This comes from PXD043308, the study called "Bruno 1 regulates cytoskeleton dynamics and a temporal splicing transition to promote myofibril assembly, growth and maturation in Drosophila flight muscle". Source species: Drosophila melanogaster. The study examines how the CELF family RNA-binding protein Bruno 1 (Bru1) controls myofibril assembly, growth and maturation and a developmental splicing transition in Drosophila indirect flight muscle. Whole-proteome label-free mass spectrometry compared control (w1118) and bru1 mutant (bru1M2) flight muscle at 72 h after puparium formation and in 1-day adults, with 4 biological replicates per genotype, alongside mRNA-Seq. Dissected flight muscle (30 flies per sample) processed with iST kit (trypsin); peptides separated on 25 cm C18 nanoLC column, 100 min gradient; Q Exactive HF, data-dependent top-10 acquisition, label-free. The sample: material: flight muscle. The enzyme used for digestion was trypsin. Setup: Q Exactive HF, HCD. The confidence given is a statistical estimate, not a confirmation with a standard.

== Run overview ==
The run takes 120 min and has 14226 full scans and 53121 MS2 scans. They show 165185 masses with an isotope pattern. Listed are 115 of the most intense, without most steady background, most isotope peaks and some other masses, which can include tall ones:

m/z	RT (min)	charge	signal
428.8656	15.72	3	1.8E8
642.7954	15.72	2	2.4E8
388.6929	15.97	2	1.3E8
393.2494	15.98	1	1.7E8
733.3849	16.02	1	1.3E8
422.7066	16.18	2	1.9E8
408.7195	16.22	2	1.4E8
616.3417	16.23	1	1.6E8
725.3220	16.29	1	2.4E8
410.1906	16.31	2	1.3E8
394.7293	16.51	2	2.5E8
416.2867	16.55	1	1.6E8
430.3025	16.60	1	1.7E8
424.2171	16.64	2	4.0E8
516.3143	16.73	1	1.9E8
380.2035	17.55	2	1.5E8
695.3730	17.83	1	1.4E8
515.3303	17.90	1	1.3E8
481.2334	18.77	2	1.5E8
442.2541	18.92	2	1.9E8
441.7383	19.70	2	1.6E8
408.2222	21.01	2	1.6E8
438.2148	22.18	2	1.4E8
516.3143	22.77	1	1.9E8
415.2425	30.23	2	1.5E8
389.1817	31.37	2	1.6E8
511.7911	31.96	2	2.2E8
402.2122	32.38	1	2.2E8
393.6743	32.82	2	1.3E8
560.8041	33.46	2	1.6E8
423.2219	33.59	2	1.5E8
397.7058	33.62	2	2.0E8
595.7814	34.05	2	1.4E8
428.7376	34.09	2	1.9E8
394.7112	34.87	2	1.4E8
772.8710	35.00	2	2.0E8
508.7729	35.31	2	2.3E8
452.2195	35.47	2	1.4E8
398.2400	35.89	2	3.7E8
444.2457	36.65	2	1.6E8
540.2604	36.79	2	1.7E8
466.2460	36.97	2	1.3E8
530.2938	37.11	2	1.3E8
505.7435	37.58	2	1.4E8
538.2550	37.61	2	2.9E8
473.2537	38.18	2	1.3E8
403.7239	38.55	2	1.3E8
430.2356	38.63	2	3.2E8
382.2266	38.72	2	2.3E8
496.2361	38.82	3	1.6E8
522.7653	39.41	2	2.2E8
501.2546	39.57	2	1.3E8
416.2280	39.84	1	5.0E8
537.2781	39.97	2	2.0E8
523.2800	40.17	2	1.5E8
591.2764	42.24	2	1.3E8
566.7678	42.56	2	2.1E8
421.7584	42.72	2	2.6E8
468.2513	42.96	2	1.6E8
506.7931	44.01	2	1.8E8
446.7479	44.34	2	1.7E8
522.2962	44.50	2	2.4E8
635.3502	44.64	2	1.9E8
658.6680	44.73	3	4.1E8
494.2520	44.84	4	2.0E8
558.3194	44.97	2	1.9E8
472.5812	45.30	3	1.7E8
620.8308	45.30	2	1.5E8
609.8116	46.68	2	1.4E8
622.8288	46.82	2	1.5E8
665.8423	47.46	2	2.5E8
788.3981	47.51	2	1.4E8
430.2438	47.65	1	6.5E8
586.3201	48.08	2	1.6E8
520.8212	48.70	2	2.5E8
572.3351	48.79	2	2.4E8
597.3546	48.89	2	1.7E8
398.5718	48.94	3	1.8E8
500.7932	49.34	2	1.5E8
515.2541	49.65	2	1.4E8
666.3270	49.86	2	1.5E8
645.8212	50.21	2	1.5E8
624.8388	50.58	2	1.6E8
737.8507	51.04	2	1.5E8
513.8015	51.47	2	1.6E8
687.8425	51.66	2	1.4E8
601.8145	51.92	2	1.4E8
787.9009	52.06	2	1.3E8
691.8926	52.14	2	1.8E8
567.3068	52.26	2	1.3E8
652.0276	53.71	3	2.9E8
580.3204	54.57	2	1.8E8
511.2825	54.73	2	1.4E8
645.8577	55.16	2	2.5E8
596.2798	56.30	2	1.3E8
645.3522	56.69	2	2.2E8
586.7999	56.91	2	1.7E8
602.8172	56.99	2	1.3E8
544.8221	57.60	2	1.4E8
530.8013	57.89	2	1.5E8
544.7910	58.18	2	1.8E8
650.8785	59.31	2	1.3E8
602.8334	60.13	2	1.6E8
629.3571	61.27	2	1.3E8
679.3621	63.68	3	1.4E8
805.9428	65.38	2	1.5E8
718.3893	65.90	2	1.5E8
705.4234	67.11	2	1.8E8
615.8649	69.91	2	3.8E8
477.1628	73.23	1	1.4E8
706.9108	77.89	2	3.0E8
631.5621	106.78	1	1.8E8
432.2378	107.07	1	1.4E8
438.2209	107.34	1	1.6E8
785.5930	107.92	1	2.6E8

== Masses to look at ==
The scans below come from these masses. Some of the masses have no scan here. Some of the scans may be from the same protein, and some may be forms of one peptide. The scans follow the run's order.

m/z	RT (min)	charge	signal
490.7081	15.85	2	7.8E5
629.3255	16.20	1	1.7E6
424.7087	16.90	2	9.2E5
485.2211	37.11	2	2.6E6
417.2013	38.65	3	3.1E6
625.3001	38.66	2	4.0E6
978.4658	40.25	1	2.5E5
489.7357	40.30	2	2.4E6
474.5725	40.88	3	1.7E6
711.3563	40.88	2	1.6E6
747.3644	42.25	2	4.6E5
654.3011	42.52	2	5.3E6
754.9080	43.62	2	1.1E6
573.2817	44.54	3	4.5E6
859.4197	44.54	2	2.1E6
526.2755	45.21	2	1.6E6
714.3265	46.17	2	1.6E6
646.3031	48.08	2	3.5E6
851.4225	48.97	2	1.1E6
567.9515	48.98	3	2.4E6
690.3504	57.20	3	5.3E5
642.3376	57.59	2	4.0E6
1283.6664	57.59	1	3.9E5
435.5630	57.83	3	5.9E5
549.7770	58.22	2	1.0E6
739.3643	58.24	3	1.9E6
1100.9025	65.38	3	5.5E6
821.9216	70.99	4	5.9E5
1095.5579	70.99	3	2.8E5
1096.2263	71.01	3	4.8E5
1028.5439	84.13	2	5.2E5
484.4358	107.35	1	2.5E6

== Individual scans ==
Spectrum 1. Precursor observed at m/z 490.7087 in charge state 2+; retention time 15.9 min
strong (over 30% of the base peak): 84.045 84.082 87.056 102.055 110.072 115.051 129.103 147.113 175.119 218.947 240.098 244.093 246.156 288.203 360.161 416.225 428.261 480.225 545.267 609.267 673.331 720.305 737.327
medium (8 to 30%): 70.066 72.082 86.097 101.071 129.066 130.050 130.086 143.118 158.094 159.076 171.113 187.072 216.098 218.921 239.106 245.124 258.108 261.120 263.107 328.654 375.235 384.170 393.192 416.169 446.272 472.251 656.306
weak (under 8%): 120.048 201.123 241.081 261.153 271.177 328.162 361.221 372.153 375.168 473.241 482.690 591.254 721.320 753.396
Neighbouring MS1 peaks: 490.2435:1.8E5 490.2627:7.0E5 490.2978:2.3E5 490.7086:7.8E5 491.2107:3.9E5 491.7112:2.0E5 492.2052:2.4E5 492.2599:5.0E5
Putative peptide: GGEQESM[Oxidation]AR, probability 99%
Protein: Signal recognition particle 54 kDa protein (Srp54k, Q8T3P8)
Peak assignments:
84.045 → immonium E-H2O
87.056 → a2+
101.071 → immonium Q
102.055 → immonium E
115.051 → b2+
158.094 → y1-NH3+
175.119 → y1+
216.098 → a3+
244.093 → b3+
246.156 → y2+
360.161 → y6-H2O++
372.153 → b4+
393.192 → y3+
416.225 → y4-CH4SO+
480.225 → y4+
545.267 → y5-CH4SO+
591.254 → y5-H2O+
609.267 → y5+
673.331 → y6-CH4SO+
720.305 → y6-NH3+
737.327 → y6+

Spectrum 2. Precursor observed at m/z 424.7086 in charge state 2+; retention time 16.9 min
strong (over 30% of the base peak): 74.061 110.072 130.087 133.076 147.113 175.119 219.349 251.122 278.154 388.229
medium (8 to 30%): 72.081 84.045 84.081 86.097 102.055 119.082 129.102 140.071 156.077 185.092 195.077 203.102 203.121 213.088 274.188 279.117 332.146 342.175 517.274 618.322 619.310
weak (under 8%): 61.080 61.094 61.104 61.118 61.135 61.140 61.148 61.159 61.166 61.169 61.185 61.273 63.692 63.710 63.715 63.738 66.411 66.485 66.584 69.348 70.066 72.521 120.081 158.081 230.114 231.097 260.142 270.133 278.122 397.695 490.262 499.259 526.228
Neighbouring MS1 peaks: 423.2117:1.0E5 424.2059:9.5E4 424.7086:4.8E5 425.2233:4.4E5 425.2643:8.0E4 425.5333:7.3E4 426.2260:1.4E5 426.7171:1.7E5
Putative peptide: ETTENVR, probability 99%
Protein: Polymerase (DNA-directed), delta interacting protein 2, isoform B (POLDIP2, Q8IPQ6)
Peak assignments:
72.081 → immonium V
74.061 → immonium T
84.045 → immonium E-H2O
102.055 → a1+
175.119 → y1+
203.102 → a2+
213.088 → b2-H2O+
231.097 → b2+
274.188 → y2+
332.146 → b3+
388.229 → y3+
499.259 → y4-H2O+
517.274 → y4+
618.322 → y5+

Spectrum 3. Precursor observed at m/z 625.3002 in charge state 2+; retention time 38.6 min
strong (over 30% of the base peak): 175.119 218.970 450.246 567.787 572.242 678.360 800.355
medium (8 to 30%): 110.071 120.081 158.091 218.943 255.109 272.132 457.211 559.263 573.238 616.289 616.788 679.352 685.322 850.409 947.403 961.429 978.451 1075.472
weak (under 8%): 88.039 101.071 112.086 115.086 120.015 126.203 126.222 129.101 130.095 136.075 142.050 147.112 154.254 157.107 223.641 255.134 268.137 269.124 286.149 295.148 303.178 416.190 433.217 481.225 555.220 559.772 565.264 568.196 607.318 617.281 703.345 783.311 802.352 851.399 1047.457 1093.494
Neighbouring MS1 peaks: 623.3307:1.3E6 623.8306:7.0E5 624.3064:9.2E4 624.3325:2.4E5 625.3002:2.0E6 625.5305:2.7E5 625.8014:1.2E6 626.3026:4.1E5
Putative peptide: DRQGDLDFQR, probability 99%
Protein: Alpha-actinin, sarcomeric (Actn, P18091)
Peak assignments:
88.039 → a1+
101.071 → immonium Q
112.086 → immonium R-NH3
120.081 → immonium F
157.107 → y1-H2O+
158.091 → y1-NH3+
175.119 → y1+
255.109 → b2-NH3+
272.132 → b2+
286.149 → y2-NH3+
303.178 → y2+
433.217 → y3-NH3+
450.246 → y3+
457.211 → b4+
481.225 → y8-NH3++
555.220 → b5-NH3+
559.263 → y9-NH3++
565.264 → y4+
567.787 → y9++
572.242 → b5+
616.289 → p-H2O++
616.788 → p-NH3++
678.360 → y5+
685.322 → b6+
783.311 → b7-NH3+
800.355 → b7+
850.409 → y7+
947.403 → b8+
961.429 → y8-NH3+
978.451 → y8+
1075.472 → b9+

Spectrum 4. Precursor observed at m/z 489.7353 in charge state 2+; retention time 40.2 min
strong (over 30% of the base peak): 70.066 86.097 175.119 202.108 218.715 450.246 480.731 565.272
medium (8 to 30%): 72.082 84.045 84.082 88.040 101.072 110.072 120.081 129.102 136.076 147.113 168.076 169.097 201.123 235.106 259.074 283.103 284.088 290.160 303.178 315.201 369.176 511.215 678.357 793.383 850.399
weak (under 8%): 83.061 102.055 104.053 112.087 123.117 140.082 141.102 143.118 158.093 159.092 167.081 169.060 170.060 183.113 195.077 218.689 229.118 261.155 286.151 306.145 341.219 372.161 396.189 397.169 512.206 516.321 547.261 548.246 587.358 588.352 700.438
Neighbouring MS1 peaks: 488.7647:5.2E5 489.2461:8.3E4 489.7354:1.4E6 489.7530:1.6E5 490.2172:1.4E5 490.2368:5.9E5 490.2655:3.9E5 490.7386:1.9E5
Against scan 3, this peptide measures about 271.13 Da lighter. Shared peaks include that scan's y1+, y2+, y3+, y4+, y5+ and y7+.
Putative peptide: QGDLDFQR, probability 99%
Protein: Alpha-actinin, sarcomeric (Actn, P18091)
Peak assignments:
84.045 → immonium Q-NH3
86.097 → immonium L/I
88.040 → immonium D
101.072 → a1+
112.087 → immonium R-NH3
120.081 → immonium F
158.093 → a2+
168.076 → b2-H2O+
169.060 → b2-NH3+
175.119 → y1+
201.123 → internal-DL-CO
229.118 → internal-DL
283.103 → b3-H2O+
284.088 → b3-NH3+
286.151 → y2-NH3+
303.178 → y2+
396.189 → b4-H2O+
397.169 → b4-NH3+
450.246 → y3+
480.731 → p-H2O++
511.215 → b5-H2O+
547.261 → y4-H2O+
548.246 → y4-NH3+
565.272 → y4+
678.357 → y5+
793.383 → y6+
850.399 → y7+

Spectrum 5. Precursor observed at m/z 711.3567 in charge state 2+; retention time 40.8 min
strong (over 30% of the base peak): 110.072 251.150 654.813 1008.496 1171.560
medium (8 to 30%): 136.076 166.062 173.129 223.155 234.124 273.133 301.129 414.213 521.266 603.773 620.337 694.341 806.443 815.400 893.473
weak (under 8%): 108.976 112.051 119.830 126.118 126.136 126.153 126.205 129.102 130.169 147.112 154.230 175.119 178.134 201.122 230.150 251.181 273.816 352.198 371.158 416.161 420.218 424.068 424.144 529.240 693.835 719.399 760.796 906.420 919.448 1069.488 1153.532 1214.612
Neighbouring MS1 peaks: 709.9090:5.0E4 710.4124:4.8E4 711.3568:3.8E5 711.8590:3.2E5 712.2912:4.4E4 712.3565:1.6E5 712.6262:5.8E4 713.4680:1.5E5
Putative peptide: LHYDSSVVTSTGR, probability 99%
Protein: FI01423p (GstE3, A1ZB68)
Peak assignments:
110.072 → immonium H
136.076 → immonium Y
173.129 → internal-VT-CO
175.119 → y1+
201.122 → internal-VT
223.155 → a2+
251.150 → b2+
273.133 → internal-HY-CO
301.129 → internal-HY
414.213 → b3+
420.218 → y4+
521.266 → y5+
529.240 → b4+
620.337 → y6+
654.813 → y12++
719.399 → y7+
806.443 → y8+
893.473 → y9+
1008.496 → y10+
1171.560 → y11+

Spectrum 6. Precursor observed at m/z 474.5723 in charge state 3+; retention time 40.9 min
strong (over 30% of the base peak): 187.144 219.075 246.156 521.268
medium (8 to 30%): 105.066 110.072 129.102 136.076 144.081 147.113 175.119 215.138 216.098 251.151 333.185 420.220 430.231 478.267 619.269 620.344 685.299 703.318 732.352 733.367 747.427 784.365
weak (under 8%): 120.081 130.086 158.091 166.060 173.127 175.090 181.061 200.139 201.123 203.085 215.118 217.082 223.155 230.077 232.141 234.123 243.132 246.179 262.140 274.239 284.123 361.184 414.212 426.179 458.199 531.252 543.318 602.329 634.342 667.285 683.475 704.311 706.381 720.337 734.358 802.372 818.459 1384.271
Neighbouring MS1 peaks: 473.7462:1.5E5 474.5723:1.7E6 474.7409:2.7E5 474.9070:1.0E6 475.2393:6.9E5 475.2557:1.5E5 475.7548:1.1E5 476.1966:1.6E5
The same neutral mass as scan 5, at another charge and at about the same time. Recurring here: that scan's b2+, b3+, y1+, y4+, y5+ and y6+.
Putative peptide: LHYDSSVVTSTGR, probability 99%
Protein: FI01423p (GstE3, A1ZB68)
Peak assignments:
110.072 → immonium H
136.076 → immonium Y
158.091 → y1-NH3+
175.119 → y1+
223.155 → a2+
232.141 → y2+
251.151 → b2+
333.185 → y3+
414.212 → b3+
420.220 → y4+
521.268 → y5+
602.329 → y6-H2O+
620.344 → y6+
685.299 → b6-H2O+
784.365 → b7-H2O+
802.372 → b7+

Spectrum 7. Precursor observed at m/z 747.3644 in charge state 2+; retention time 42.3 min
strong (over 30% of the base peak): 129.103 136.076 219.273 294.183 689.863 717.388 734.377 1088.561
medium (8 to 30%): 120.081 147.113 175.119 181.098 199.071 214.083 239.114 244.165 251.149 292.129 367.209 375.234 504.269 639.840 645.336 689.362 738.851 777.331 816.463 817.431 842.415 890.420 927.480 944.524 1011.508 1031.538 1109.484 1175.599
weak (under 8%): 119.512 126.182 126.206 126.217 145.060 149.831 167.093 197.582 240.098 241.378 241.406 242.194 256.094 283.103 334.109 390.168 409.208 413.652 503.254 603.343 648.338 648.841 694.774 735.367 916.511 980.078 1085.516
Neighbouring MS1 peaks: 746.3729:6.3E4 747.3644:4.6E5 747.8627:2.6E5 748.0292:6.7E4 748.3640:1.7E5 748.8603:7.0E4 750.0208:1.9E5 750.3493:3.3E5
Putative peptide: GSSSSGSQVNVESLR, probability 99%
Protein: E3 ubiquitin-protein ligase Iruka (Iru, Q9VHI7)
Peak assignments:
145.060 → b2+
175.119 → y1+
214.083 → b3-H2O+
375.234 → y3+
504.269 → y4+
603.343 → y5+
717.388 → y6+
738.851 → p-NH3++
777.331 → b9+
816.463 → y7+
927.480 → y8-NH3+
944.524 → y8+
1031.538 → y9+
1088.561 → y10+
1175.599 → y11+

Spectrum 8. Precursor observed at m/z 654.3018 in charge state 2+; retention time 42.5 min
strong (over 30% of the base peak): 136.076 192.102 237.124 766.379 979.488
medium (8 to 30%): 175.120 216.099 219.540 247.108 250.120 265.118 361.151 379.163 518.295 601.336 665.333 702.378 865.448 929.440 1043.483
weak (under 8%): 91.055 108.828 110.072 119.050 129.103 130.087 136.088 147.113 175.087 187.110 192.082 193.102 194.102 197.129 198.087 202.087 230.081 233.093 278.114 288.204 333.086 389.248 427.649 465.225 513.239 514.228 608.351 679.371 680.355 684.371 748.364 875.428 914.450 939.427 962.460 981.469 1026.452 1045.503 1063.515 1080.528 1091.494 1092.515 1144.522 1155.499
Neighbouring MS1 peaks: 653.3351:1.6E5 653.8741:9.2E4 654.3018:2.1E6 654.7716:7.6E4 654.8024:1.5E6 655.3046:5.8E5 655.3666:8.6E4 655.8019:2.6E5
Putative peptide: YTNYTM[Oxidation]ETLR, probability 99%
Protein: Alpha-actinin, sarcomeric (Actn, P18091)
Peak assignments:
136.076 → immonium Y
175.120 → y1+
198.087 → internal-TN-H2O
216.099 → internal-TN
237.124 → a2+
247.108 → b2-H2O+
250.120 → internal-NY-CO
265.118 → b2+
278.114 → internal-NY
288.204 → y2+
361.151 → b3-H2O+
379.163 → b3+
389.248 → y3+
465.225 → y7++
513.239 → y8-H2O++
518.295 → y4+
601.336 → y5-CH4SO+
665.333 → y5+
702.378 → y6-CH4SO+
748.364 → y6-H2O+
766.379 → y6+
865.448 → y7-CH4SO+
929.440 → y7+
979.488 → y8-CH4SO+
1026.452 → y8-NH3+
1043.483 → y8+
1080.528 → y9-CH4SO+
1144.522 → y9+

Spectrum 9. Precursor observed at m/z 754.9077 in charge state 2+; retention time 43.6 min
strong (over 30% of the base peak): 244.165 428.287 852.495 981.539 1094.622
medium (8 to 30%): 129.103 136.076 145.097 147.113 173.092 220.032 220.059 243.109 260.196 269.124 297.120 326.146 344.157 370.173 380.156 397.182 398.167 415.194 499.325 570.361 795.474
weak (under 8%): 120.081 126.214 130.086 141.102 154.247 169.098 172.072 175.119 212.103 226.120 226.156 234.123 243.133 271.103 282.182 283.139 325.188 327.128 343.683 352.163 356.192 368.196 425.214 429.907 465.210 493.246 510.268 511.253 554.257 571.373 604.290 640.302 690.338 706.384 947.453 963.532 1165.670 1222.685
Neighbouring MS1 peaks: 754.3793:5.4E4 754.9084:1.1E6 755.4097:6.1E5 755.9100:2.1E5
Putative peptide: TANGAIEGPQAAPAIK, probability 99%
Protein: LP05054p (Dmel\CG3702, Q9VQX6)
Peak assignments:
129.103 → y1-H2O+
130.086 → y1-NH3+
141.102 → internal-AP-CO
145.097 → a2+
147.113 → y1+
169.098 → internal-AP
172.072 → internal-NG
173.092 → b2+
226.120 → internal-PQ
243.109 → internal-ANG
243.133 → internal-IE
260.196 → y2+
269.124 → b3-H2O+
282.182 → internal-PAI
283.139 → internal-GPQ
326.146 → b4-H2O+
327.128 → b4-NH3+
344.157 → b4+
356.192 → internal-NGAI
368.196 → internal-PQAA
397.182 → b5-H2O+
398.167 → b5-NH3+
415.194 → b5+
428.287 → y4+
499.325 → y5+
510.268 → b6-H2O+
511.253 → b6-NH3+
570.361 → y6+
795.474 → y8+
852.495 → y9+
963.532 → y10-H2O+
981.539 → y10+
1094.622 → y11+
1165.670 → y12+
1222.685 → y13+

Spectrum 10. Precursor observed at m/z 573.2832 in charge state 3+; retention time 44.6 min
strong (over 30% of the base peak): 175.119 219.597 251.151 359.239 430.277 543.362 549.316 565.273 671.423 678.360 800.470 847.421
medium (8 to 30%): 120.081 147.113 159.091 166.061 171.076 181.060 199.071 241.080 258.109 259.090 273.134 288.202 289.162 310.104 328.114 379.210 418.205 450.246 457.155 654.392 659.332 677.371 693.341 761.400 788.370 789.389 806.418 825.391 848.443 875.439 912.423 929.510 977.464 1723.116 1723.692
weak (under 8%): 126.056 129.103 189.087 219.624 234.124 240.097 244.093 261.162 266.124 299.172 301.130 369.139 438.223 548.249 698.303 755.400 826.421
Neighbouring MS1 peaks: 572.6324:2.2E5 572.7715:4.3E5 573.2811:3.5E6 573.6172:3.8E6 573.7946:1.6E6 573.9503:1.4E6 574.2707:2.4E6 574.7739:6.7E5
Putative peptide: IHQAVQESM[Oxidation]IFENR, probability 99%
Protein: Alpha-actinin, sarcomeric (Actn, P18091)
Peak assignments:
120.081 → immonium F
175.119 → y1+
251.151 → b2+
289.162 → y2+
299.172 → internal-QAV
379.210 → b3+
418.205 → y3+
438.223 → b8-H2O++
450.246 → b4+
548.249 → y4-NH3+
549.316 → b5+
565.273 → y4+
677.371 → b6+
678.360 → y5+
761.400 → y6-CH4SO+
789.389 → b7-NH3+
806.418 → b7+
825.391 → y6+
875.439 → b8-H2O+
912.423 → y7+
977.464 → y8-CH4SO+

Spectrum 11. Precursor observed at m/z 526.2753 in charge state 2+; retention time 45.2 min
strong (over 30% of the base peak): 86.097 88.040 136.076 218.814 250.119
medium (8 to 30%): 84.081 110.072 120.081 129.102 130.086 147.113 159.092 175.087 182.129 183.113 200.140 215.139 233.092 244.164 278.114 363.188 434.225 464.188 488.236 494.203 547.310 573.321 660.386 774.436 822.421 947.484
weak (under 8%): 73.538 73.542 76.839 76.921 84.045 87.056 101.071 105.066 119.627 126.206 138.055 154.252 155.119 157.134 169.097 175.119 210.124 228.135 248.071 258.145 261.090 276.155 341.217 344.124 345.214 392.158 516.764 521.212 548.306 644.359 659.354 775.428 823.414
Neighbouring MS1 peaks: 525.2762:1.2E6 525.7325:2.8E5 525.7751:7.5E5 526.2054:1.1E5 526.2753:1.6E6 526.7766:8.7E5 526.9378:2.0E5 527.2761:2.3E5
Putative peptide: NYNLLASEK, probability 99%
Protein: LP05054p (Dmel\CG3702, Q9VQX6)
Peak assignments:
84.045 → immonium E-H2O
84.081 → immonium K-NH3
86.097 → immonium L/I
87.056 → a1+
129.102 → y1-H2O+
130.086 → y1-NH3+
136.076 → immonium Y
147.113 → y1+
250.119 → a2+
258.145 → y2-H2O+
261.090 → b2-NH3+
276.155 → y2+
278.114 → b2+
341.217 → internal-NLL
363.188 → y3+
392.158 → b3+
434.225 → y4+
547.310 → y5+
774.436 → y7+

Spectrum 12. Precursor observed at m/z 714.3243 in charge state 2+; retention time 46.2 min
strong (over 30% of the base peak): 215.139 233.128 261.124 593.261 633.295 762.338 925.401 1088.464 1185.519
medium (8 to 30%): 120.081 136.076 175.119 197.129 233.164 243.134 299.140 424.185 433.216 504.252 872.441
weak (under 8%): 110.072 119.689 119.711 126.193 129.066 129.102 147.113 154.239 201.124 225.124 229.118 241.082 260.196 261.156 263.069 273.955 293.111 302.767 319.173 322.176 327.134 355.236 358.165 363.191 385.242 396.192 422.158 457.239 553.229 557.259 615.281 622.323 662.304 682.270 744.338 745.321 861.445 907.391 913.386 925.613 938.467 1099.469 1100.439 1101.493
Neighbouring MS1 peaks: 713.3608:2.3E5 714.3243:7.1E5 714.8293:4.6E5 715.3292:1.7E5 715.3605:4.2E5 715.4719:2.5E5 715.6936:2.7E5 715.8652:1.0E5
Putative peptide: ELPYYEEANGSR, probability 99%
Protein: FI01423p (GstE3, A1ZB68)
Peak assignments:
136.076 → immonium Y
175.119 → y1+
215.139 → a2+
225.124 → b2-H2O+
233.128 → internal-PY-CO
243.134 → b2+
261.124 → internal-PY
293.111 → internal-YE
299.140 → internal-YY-CO
319.173 → y3+
322.176 → b3-H2O+
327.134 → internal-YY
422.158 → internal-YEE
424.185 → internal-PYY
433.216 → y4+
504.252 → y5+
553.229 → internal-PYYE
593.261 → y10++
615.281 → y6-H2O+
633.295 → y6+
682.270 → internal-PYYEE
762.338 → y7+
907.391 → y8-H2O+
925.401 → y8+
1088.464 → y9+
1185.519 → y10+

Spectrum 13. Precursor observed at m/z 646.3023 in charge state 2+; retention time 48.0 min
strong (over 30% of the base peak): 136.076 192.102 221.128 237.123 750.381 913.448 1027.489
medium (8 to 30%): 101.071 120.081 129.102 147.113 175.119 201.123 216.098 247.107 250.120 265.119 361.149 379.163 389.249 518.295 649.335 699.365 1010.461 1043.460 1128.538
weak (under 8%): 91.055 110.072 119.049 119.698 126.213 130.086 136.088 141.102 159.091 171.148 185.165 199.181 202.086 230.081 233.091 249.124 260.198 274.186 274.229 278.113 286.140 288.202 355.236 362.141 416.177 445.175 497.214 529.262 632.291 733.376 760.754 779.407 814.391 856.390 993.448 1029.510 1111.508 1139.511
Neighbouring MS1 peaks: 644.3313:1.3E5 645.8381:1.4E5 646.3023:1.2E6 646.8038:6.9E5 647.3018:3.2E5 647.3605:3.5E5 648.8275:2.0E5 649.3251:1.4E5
Relative to scan 8, this peptide measures about 16.00 Da lighter. Recurring here: scan 8's b2+, b3+, y1+, y2+, y3+ and y4+. Shifted by that mass: scan 8's y5+ to 649.335, y6+ to 750.381, y7+ to 913.448, y8+ to 1027.489, y9+ to 1128.538.
Putative peptide: YTNYTMETLR, probability 99%
Protein: Alpha-actinin, sarcomeric (Actn, P18091)
Peak assignments:
136.076 → immonium Y
175.119 → y1+
216.098 → internal-TN
237.123 → a2+
247.107 → b2-H2O+
250.120 → internal-NY-CO
265.119 → b2+
278.113 → internal-NY
288.202 → y2+
361.149 → b3-H2O+
362.141 → internal-TME
379.163 → b3+
389.249 → y3+
518.295 → y4+
649.335 → y5+
750.381 → y6+
913.448 → y7+
1010.461 → y8-NH3+
1027.489 → y8+
1111.508 → y9-NH3+
1128.538 → y9+

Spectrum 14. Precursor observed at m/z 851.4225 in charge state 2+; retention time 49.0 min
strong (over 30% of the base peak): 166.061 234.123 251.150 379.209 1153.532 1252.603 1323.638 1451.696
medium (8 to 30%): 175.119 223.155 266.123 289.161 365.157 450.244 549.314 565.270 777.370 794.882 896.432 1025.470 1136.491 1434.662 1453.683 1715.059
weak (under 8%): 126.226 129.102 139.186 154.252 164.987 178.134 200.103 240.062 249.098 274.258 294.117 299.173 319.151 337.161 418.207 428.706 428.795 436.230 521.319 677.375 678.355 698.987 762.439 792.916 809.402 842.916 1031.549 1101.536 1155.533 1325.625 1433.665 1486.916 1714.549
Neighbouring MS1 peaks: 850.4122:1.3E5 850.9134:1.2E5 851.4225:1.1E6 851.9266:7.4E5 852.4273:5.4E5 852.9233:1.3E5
Compared with scan 10, this peptide measures about 16.00 Da lighter. The peaks in common include that scan's b4+, b5+, b6+, y1+, y2+, y3+, y4+ and y5+. Moved by the same mass: that scan's y6+ to 809.402, y7+ to 896.432.
Putative peptide: IHQAVQESMIFENR, probability 99%
Protein: Alpha-actinin, sarcomeric (Actn, P18091)
Peak assignments:
175.119 → y1+
200.103 → internal-QA
223.155 → a2+
251.150 → b2+
266.123 → internal-HQ
289.161 → y2+
299.173 → internal-QAV
337.161 → internal-HQA
379.209 → b3+
418.207 → y3+
436.230 → internal-HQAV
450.244 → b4+
521.319 → a5+
549.314 → b5+
565.270 → y4+
677.375 → b6+
678.355 → y5+
794.882 → y13++
809.402 → y6+
842.916 → p-NH3++
896.432 → y7+
1025.470 → y8+
1153.532 → y9+
1252.603 → y10+
1323.638 → y11+
1434.662 → y12-NH3+
1451.696 → y12+

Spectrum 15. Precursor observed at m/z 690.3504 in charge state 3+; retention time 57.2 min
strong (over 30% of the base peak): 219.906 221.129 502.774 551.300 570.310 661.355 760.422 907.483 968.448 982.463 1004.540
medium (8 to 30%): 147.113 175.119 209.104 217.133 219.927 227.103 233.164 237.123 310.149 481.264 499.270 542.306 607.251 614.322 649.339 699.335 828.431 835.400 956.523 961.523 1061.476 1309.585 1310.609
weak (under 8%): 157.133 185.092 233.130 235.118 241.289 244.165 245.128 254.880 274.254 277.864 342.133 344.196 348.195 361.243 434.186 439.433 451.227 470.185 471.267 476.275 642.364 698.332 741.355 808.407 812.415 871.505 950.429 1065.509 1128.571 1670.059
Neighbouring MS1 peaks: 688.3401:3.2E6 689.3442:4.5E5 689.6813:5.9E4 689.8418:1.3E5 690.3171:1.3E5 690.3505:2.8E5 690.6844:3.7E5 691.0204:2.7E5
Putative peptide: FLTHAPDADPPFVGQDTLK, probability 99%
Protein: Polymerase (DNA-directed), delta interacting protein 2, isoform B (POLDIP2, Q8IPQ6)
Peak assignments:
147.113 → y1+
209.104 → internal-HA
217.133 → internal-PF-CO
233.164 → a2+
245.128 → internal-PF
310.149 → internal-THA
344.196 → b3-H2O+
361.243 → y3+
476.275 → y4+
481.264 → b4-H2O+
499.270 → b4+
502.774 → y9++
542.306 → y10-H2O++
551.300 → y10++
570.310 → b5+
649.339 → b6-H2O+
661.355 → y6+
741.355 → y14-H2O++
760.422 → y7+
835.400 → b8-H2O+
907.483 → y8+
950.429 → b9-H2O+
968.448 → b9+
1004.540 → y9+
1065.509 → b10+

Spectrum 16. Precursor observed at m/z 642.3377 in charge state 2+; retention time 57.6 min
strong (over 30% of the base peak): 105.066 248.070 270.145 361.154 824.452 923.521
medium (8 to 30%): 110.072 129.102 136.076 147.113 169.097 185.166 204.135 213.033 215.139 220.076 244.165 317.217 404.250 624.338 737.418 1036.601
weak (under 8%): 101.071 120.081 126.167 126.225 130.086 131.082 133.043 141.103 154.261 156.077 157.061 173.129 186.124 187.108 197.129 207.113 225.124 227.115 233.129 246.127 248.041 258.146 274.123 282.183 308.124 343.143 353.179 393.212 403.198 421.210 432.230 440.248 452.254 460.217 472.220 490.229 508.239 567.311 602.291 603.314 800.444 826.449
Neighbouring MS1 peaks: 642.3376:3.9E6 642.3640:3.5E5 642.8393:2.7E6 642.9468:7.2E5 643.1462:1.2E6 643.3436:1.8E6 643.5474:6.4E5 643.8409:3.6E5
Putative peptide: SC[Carbamidomethyl]LVSLGYSIGK, probability 99%
Protein: Alpha-actinin, sarcomeric (Actn, P18091)
Peak assignments:
129.102 → y1-H2O+
130.086 → y1-NH3+
133.043 → immonium C(cam)
136.076 → immonium Y
147.113 → y1+
186.124 → y2-H2O+
187.108 → y2-NH3+
204.135 → y2+
220.076 → a2+
246.127 → internal-C[Carbamidomethyl]L-CO
248.070 → b2+
258.146 → internal-SLG
274.123 → internal-C[Carbamidomethyl]L
308.124 → internal-GYS
317.217 → y3+
343.143 → b3-H2O+
361.154 → b3+
404.250 → y4+
421.210 → internal-SLGY
432.230 → a4+
460.217 → b4+
567.311 → y5+
624.338 → y6+
737.418 → y7+
824.452 → y8+
923.521 → y9+
1036.601 → y10+

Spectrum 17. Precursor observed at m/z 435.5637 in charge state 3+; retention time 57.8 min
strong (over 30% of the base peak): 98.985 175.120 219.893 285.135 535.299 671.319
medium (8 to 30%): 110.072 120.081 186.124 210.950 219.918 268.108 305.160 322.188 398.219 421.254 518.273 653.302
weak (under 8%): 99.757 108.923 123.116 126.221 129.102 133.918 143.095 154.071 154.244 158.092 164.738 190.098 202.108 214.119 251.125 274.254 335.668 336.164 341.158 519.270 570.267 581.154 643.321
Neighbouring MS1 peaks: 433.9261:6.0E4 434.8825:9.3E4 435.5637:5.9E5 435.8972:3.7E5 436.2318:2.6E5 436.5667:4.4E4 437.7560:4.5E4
Putative peptide: FHLGDTVNVFR, probability 99%
Protein: DNA damage-binding protein 1 (pic, Q9XYZ5)
Peak assignments:
110.072 → immonium H
120.081 → immonium F
158.092 → y1-NH3+
175.120 → y1+
186.124 → internal-VN-CO
214.119 → internal-VN
285.135 → b2+
305.160 → y2-NH3+
322.188 → y2+
336.164 → b6++
398.219 → b3+
421.254 → y3+
518.273 → y4-NH3+
535.299 → y4+
570.267 → b5+
643.321 → a6+
653.302 → b6-H2O+
671.319 → b6+

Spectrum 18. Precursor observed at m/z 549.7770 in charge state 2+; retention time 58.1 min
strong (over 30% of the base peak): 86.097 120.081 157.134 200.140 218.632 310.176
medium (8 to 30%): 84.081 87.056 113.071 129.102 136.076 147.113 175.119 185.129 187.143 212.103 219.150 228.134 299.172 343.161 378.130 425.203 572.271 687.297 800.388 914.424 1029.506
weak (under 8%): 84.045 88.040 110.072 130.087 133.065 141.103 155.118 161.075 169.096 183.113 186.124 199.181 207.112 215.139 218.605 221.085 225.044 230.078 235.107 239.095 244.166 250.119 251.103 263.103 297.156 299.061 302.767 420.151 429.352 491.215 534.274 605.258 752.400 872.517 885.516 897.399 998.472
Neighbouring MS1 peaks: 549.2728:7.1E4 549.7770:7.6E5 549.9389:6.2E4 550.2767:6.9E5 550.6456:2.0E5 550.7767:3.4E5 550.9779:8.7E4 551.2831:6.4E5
Putative peptide: ALNLDFDYK, probability 99%
Protein: FI01423p (GstE3, A1ZB68)
Peak assignments:
84.081 → immonium K-NH3
86.097 → immonium L/I
87.056 → immonium N
88.040 → immonium D
120.081 → immonium F
129.102 → y1-H2O+
130.087 → y1-NH3+
136.076 → immonium Y
147.113 → y1+
157.134 → a2+
185.129 → b2+
200.140 → internal-LN-CO
228.134 → internal-LN
235.107 → internal-DF-CO
263.103 → internal-DF
299.172 → b3+
310.176 → y2+
343.161 → internal-NLD
378.130 → internal-DFD
425.203 → y3+
491.215 → internal-LDFD
572.271 → y4+
687.297 → y5+
800.388 → y6+
897.399 → y7-NH3+
914.424 → y7+

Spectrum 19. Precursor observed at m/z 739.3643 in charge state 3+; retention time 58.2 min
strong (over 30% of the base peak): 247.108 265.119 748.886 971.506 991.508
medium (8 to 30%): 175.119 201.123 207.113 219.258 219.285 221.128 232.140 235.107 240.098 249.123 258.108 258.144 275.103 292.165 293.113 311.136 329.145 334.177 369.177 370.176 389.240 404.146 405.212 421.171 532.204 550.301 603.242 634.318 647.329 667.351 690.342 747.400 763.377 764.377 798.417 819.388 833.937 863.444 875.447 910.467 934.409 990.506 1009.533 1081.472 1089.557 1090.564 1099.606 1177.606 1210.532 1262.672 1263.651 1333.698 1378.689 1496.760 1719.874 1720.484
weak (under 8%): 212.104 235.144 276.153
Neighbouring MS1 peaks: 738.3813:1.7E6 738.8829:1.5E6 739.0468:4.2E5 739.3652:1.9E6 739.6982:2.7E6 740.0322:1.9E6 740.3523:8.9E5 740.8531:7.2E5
Putative peptide: EYEQAVYAYKPNIEELEK, probability 99%
Protein: Alpha-actinin, sarcomeric (Actn, P18091)
Peak assignments:
207.113 → internal-YA-CO
212.104 → internal-PN
235.107 → internal-YA
240.098 → internal-EQ-H2O
258.108 → internal-EQ
258.144 → y2-H2O+
265.119 → a2+
275.103 → b2-H2O+
276.153 → y2+
292.165 → internal-YK
293.113 → b2+
311.136 → internal-EQA-H2O
329.145 → internal-EQA
334.177 → internal-AVY
389.240 → y3+
404.146 → b3-H2O+
405.212 → internal-AVYA
421.171 → internal-YEQ
532.204 → b4-H2O+
550.301 → y9++
603.242 → b5-H2O+
647.329 → y5+
667.351 → y11++
748.886 → y12++
798.417 → y13++
833.937 → y14++
971.506 → y8+
1099.606 → y9+
1262.672 → y10+
1333.698 → y11+
1496.760 → y12+
Probably co-isolated: LGVEFDEETLDGR [z=2] - y1+ 175.119, y2+ 232.140, y6+ 690.342, y7+ 819.388, y8+ 934.409, y9+ 1081.472

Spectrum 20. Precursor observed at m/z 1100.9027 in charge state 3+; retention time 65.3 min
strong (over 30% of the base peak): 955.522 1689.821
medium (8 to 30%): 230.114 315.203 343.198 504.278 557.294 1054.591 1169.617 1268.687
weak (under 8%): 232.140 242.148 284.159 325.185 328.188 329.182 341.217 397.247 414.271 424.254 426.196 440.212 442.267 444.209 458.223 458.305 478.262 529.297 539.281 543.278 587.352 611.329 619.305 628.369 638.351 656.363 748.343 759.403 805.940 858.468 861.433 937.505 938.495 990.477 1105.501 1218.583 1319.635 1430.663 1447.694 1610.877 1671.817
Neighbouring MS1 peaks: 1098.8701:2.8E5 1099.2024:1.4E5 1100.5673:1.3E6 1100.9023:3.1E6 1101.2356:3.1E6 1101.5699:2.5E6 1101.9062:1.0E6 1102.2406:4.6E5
Putative peptide: none found

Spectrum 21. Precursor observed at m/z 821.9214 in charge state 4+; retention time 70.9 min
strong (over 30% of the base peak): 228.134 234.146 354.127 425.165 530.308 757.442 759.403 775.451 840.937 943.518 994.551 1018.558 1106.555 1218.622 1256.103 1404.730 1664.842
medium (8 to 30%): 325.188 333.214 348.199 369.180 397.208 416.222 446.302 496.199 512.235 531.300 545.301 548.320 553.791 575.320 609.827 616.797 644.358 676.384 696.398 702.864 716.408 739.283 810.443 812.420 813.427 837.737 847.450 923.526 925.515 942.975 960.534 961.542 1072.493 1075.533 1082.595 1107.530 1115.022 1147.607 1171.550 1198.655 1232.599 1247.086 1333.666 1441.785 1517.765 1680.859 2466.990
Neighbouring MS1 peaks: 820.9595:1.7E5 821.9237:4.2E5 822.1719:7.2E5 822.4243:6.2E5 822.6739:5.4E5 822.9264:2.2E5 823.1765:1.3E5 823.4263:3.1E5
Putative peptide: INPLHTVPALDDNGFYLADSHAINSYLVSK, probability 99%
Protein: FI01423p (GstE3, A1ZB68)
Peak assignments:
228.134 → b2+
234.146 → y2+
325.188 → b3+
333.214 → y3+
397.208 → y7-NH3++
446.302 → y4+
512.235 → internal-PALDD
548.320 → internal-PLHTV
575.320 → b5+
609.827 → y11++
676.384 → b6+
696.398 → y6+
702.864 → y13++
757.442 → b7-H2O+
759.403 → y14++
775.451 → b7+
810.443 → y7+
840.937 → y15++
923.526 → y8+
925.515 → b9-H2O+
942.975 → y17++
943.518 → b9+
994.551 → y9+
1115.022 → y20++
1171.550 → y21++
1247.086 → y23-NH3++
1333.666 → y12+
1404.730 → y13+
1517.765 → b28-NH3++
1680.859 → y15+

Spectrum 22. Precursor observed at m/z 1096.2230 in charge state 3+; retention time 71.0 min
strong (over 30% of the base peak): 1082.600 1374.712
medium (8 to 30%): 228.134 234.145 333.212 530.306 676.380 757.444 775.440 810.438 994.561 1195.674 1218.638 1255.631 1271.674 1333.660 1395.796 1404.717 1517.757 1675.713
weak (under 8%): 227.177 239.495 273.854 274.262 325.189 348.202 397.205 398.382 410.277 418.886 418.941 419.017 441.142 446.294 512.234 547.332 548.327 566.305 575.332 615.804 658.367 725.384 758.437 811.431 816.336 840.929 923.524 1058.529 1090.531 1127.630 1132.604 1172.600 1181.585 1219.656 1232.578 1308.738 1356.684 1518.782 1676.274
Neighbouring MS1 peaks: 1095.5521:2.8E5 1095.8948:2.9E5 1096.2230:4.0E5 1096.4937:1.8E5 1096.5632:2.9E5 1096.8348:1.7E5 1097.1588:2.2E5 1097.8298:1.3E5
Putative peptide: INPLHTVPALDDNGFYLADSHAINSYLVSK at M+2, probability 85%; INPLHTVPALDDN[Deamidated]GFYLADSHAINSYLVSK at M+1, probability 15%
Protein: FI01423p (GstE3, A1ZB68)
Peak assignments for the leading candidate:
228.134 → b2+
234.145 → y2+
325.189 → b3+
333.212 → y3+
348.202 → internal-PLH
397.205 → y7-NH3++
446.294 → y4+
512.234 → internal-PALDD
547.332 → a5+
566.305 → y10++
575.332 → b5+
658.367 → b6-H2O+
676.380 → b6+
757.444 → b7-H2O+
775.440 → b7+
810.438 → y7+
840.929 → y15++
923.524 → y8+
994.561 → y9+
1181.585 → b22++
1218.638 → y11+
1255.631 → y23++
1333.660 → y12+
1404.717 → y13+
1517.757 → b28-NH3++

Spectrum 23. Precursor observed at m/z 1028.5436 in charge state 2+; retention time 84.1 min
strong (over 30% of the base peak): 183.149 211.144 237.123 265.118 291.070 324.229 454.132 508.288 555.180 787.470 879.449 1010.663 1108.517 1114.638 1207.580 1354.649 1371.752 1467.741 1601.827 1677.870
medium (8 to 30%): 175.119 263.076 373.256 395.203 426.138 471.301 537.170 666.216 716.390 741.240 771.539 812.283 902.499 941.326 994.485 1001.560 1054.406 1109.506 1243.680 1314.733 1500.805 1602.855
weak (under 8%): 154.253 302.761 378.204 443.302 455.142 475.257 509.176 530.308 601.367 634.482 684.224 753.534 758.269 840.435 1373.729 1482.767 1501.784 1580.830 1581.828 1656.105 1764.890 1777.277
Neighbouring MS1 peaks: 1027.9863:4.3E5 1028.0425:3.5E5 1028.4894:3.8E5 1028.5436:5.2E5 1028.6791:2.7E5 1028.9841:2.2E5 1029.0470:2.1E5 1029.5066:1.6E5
Putative peptide: TYLPILFVNDYWNLQR at M+1, probability 99%
Protein: LP05054p (Dmel\CG3702, Q9VQX6)
Peak assignments:
175.119 → y1+
237.123 → a2+
265.118 → b2+
324.229 → internal-LPI
378.204 → b3+
471.301 → internal-PILF
475.257 → b4+
530.308 → y4+
716.390 → y5+
879.449 → y6+
994.485 → y7+
1108.517 → y8+
1207.580 → y9+
1354.649 → y10+
1467.741 → y11+
1580.830 → y12+
1581.828 → y12+ M+1
1677.870 → y13+

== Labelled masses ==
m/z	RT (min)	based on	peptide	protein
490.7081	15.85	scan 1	GGEQESM[Oxidation]AR	Srp54k
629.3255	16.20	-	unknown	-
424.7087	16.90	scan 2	ETTENVR	POLDIP2
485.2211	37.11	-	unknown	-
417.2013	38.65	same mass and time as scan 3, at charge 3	DRQGDLDFQR	Actn
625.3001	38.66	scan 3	DRQGDLDFQR	Actn
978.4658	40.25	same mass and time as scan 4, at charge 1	QGDLDFQR	Actn
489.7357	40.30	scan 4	QGDLDFQR	Actn
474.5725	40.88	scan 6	LHYDSSVVTSTGR	GstE3
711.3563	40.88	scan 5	LHYDSSVVTSTGR	GstE3
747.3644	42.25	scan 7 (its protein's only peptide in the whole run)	GSSSSGSQVNVESLR	Iru (rests on one peptide)
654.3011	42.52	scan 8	YTNYTM[Oxidation]ETLR	Actn
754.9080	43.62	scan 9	TANGAIEGPQAAPAIK	LP05054p (Q9VQX6)
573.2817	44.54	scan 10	IHQAVQESM[Oxidation]IFENR	Actn
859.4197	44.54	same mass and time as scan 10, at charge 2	IHQAVQESM[Oxidation]IFENR	Actn
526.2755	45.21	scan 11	NYNLLASEK	LP05054p (Q9VQX6)
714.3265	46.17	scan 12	ELPYYEEANGSR	GstE3
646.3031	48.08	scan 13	YTNYTMETLR	Actn
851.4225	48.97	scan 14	IHQAVQESMIFENR	Actn
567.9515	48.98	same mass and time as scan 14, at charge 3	IHQAVQESMIFENR	Actn
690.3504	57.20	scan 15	FLTHAPDADPPFVGQDTLK	POLDIP2
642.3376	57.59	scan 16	SC[Carbamidomethyl]LVSLGYSIGK	Actn
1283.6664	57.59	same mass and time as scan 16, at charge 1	SC[Carbamidomethyl]LVSLGYSIGK	Actn
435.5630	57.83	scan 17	FHLGDTVNVFR	pic
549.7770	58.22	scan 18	ALNLDFDYK	GstE3
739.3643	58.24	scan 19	EYEQAVYAYKPNIEELEK	Actn
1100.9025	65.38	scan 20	unknown	-
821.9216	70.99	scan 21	INPLHTVPALDDNGFYLADSHAINSYLVSK	GstE3
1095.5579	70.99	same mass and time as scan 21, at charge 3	INPLHTVPALDDNGFYLADSHAINSYLVSK	GstE3
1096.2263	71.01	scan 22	INPLHTVPALDDNGFYLADSHAINSYLVSK at M+2	GstE3
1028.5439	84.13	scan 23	TYLPILFVNDYWNLQR at M+1	LP05054p (Q9VQX6)
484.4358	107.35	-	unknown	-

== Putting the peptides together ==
- Scans 2 and 15: 2 peptides of Polymerase (DNA-directed), delta interacting protein 2, isoform B (POLDIP2, Q8IPQ6). These scans cover residues 252-270 and 288-294 of its 431 residues.
- Scans 3, 4, 8, 10, 13, 14, 16 and 19: 6 peptides of Alpha-actinin, sarcomeric (Actn, P18091). These scans cover residues 705-746 and 805-826 of its 924 residues.
- Scans 5, 6, 12, 18, 21 and 22: 4 peptides of FI01423p (GstE3, A1ZB68). These scans cover residues 24-32, 49-78, 100-112 and 193-204 of its 220 residues.
- Scans 9, 11 and 23: 3 peptides of LP05054p (Dmel\CG3702, Q9VQX6). These scans cover residues 204-212, 268-283 and 617-632 of its 641 residues.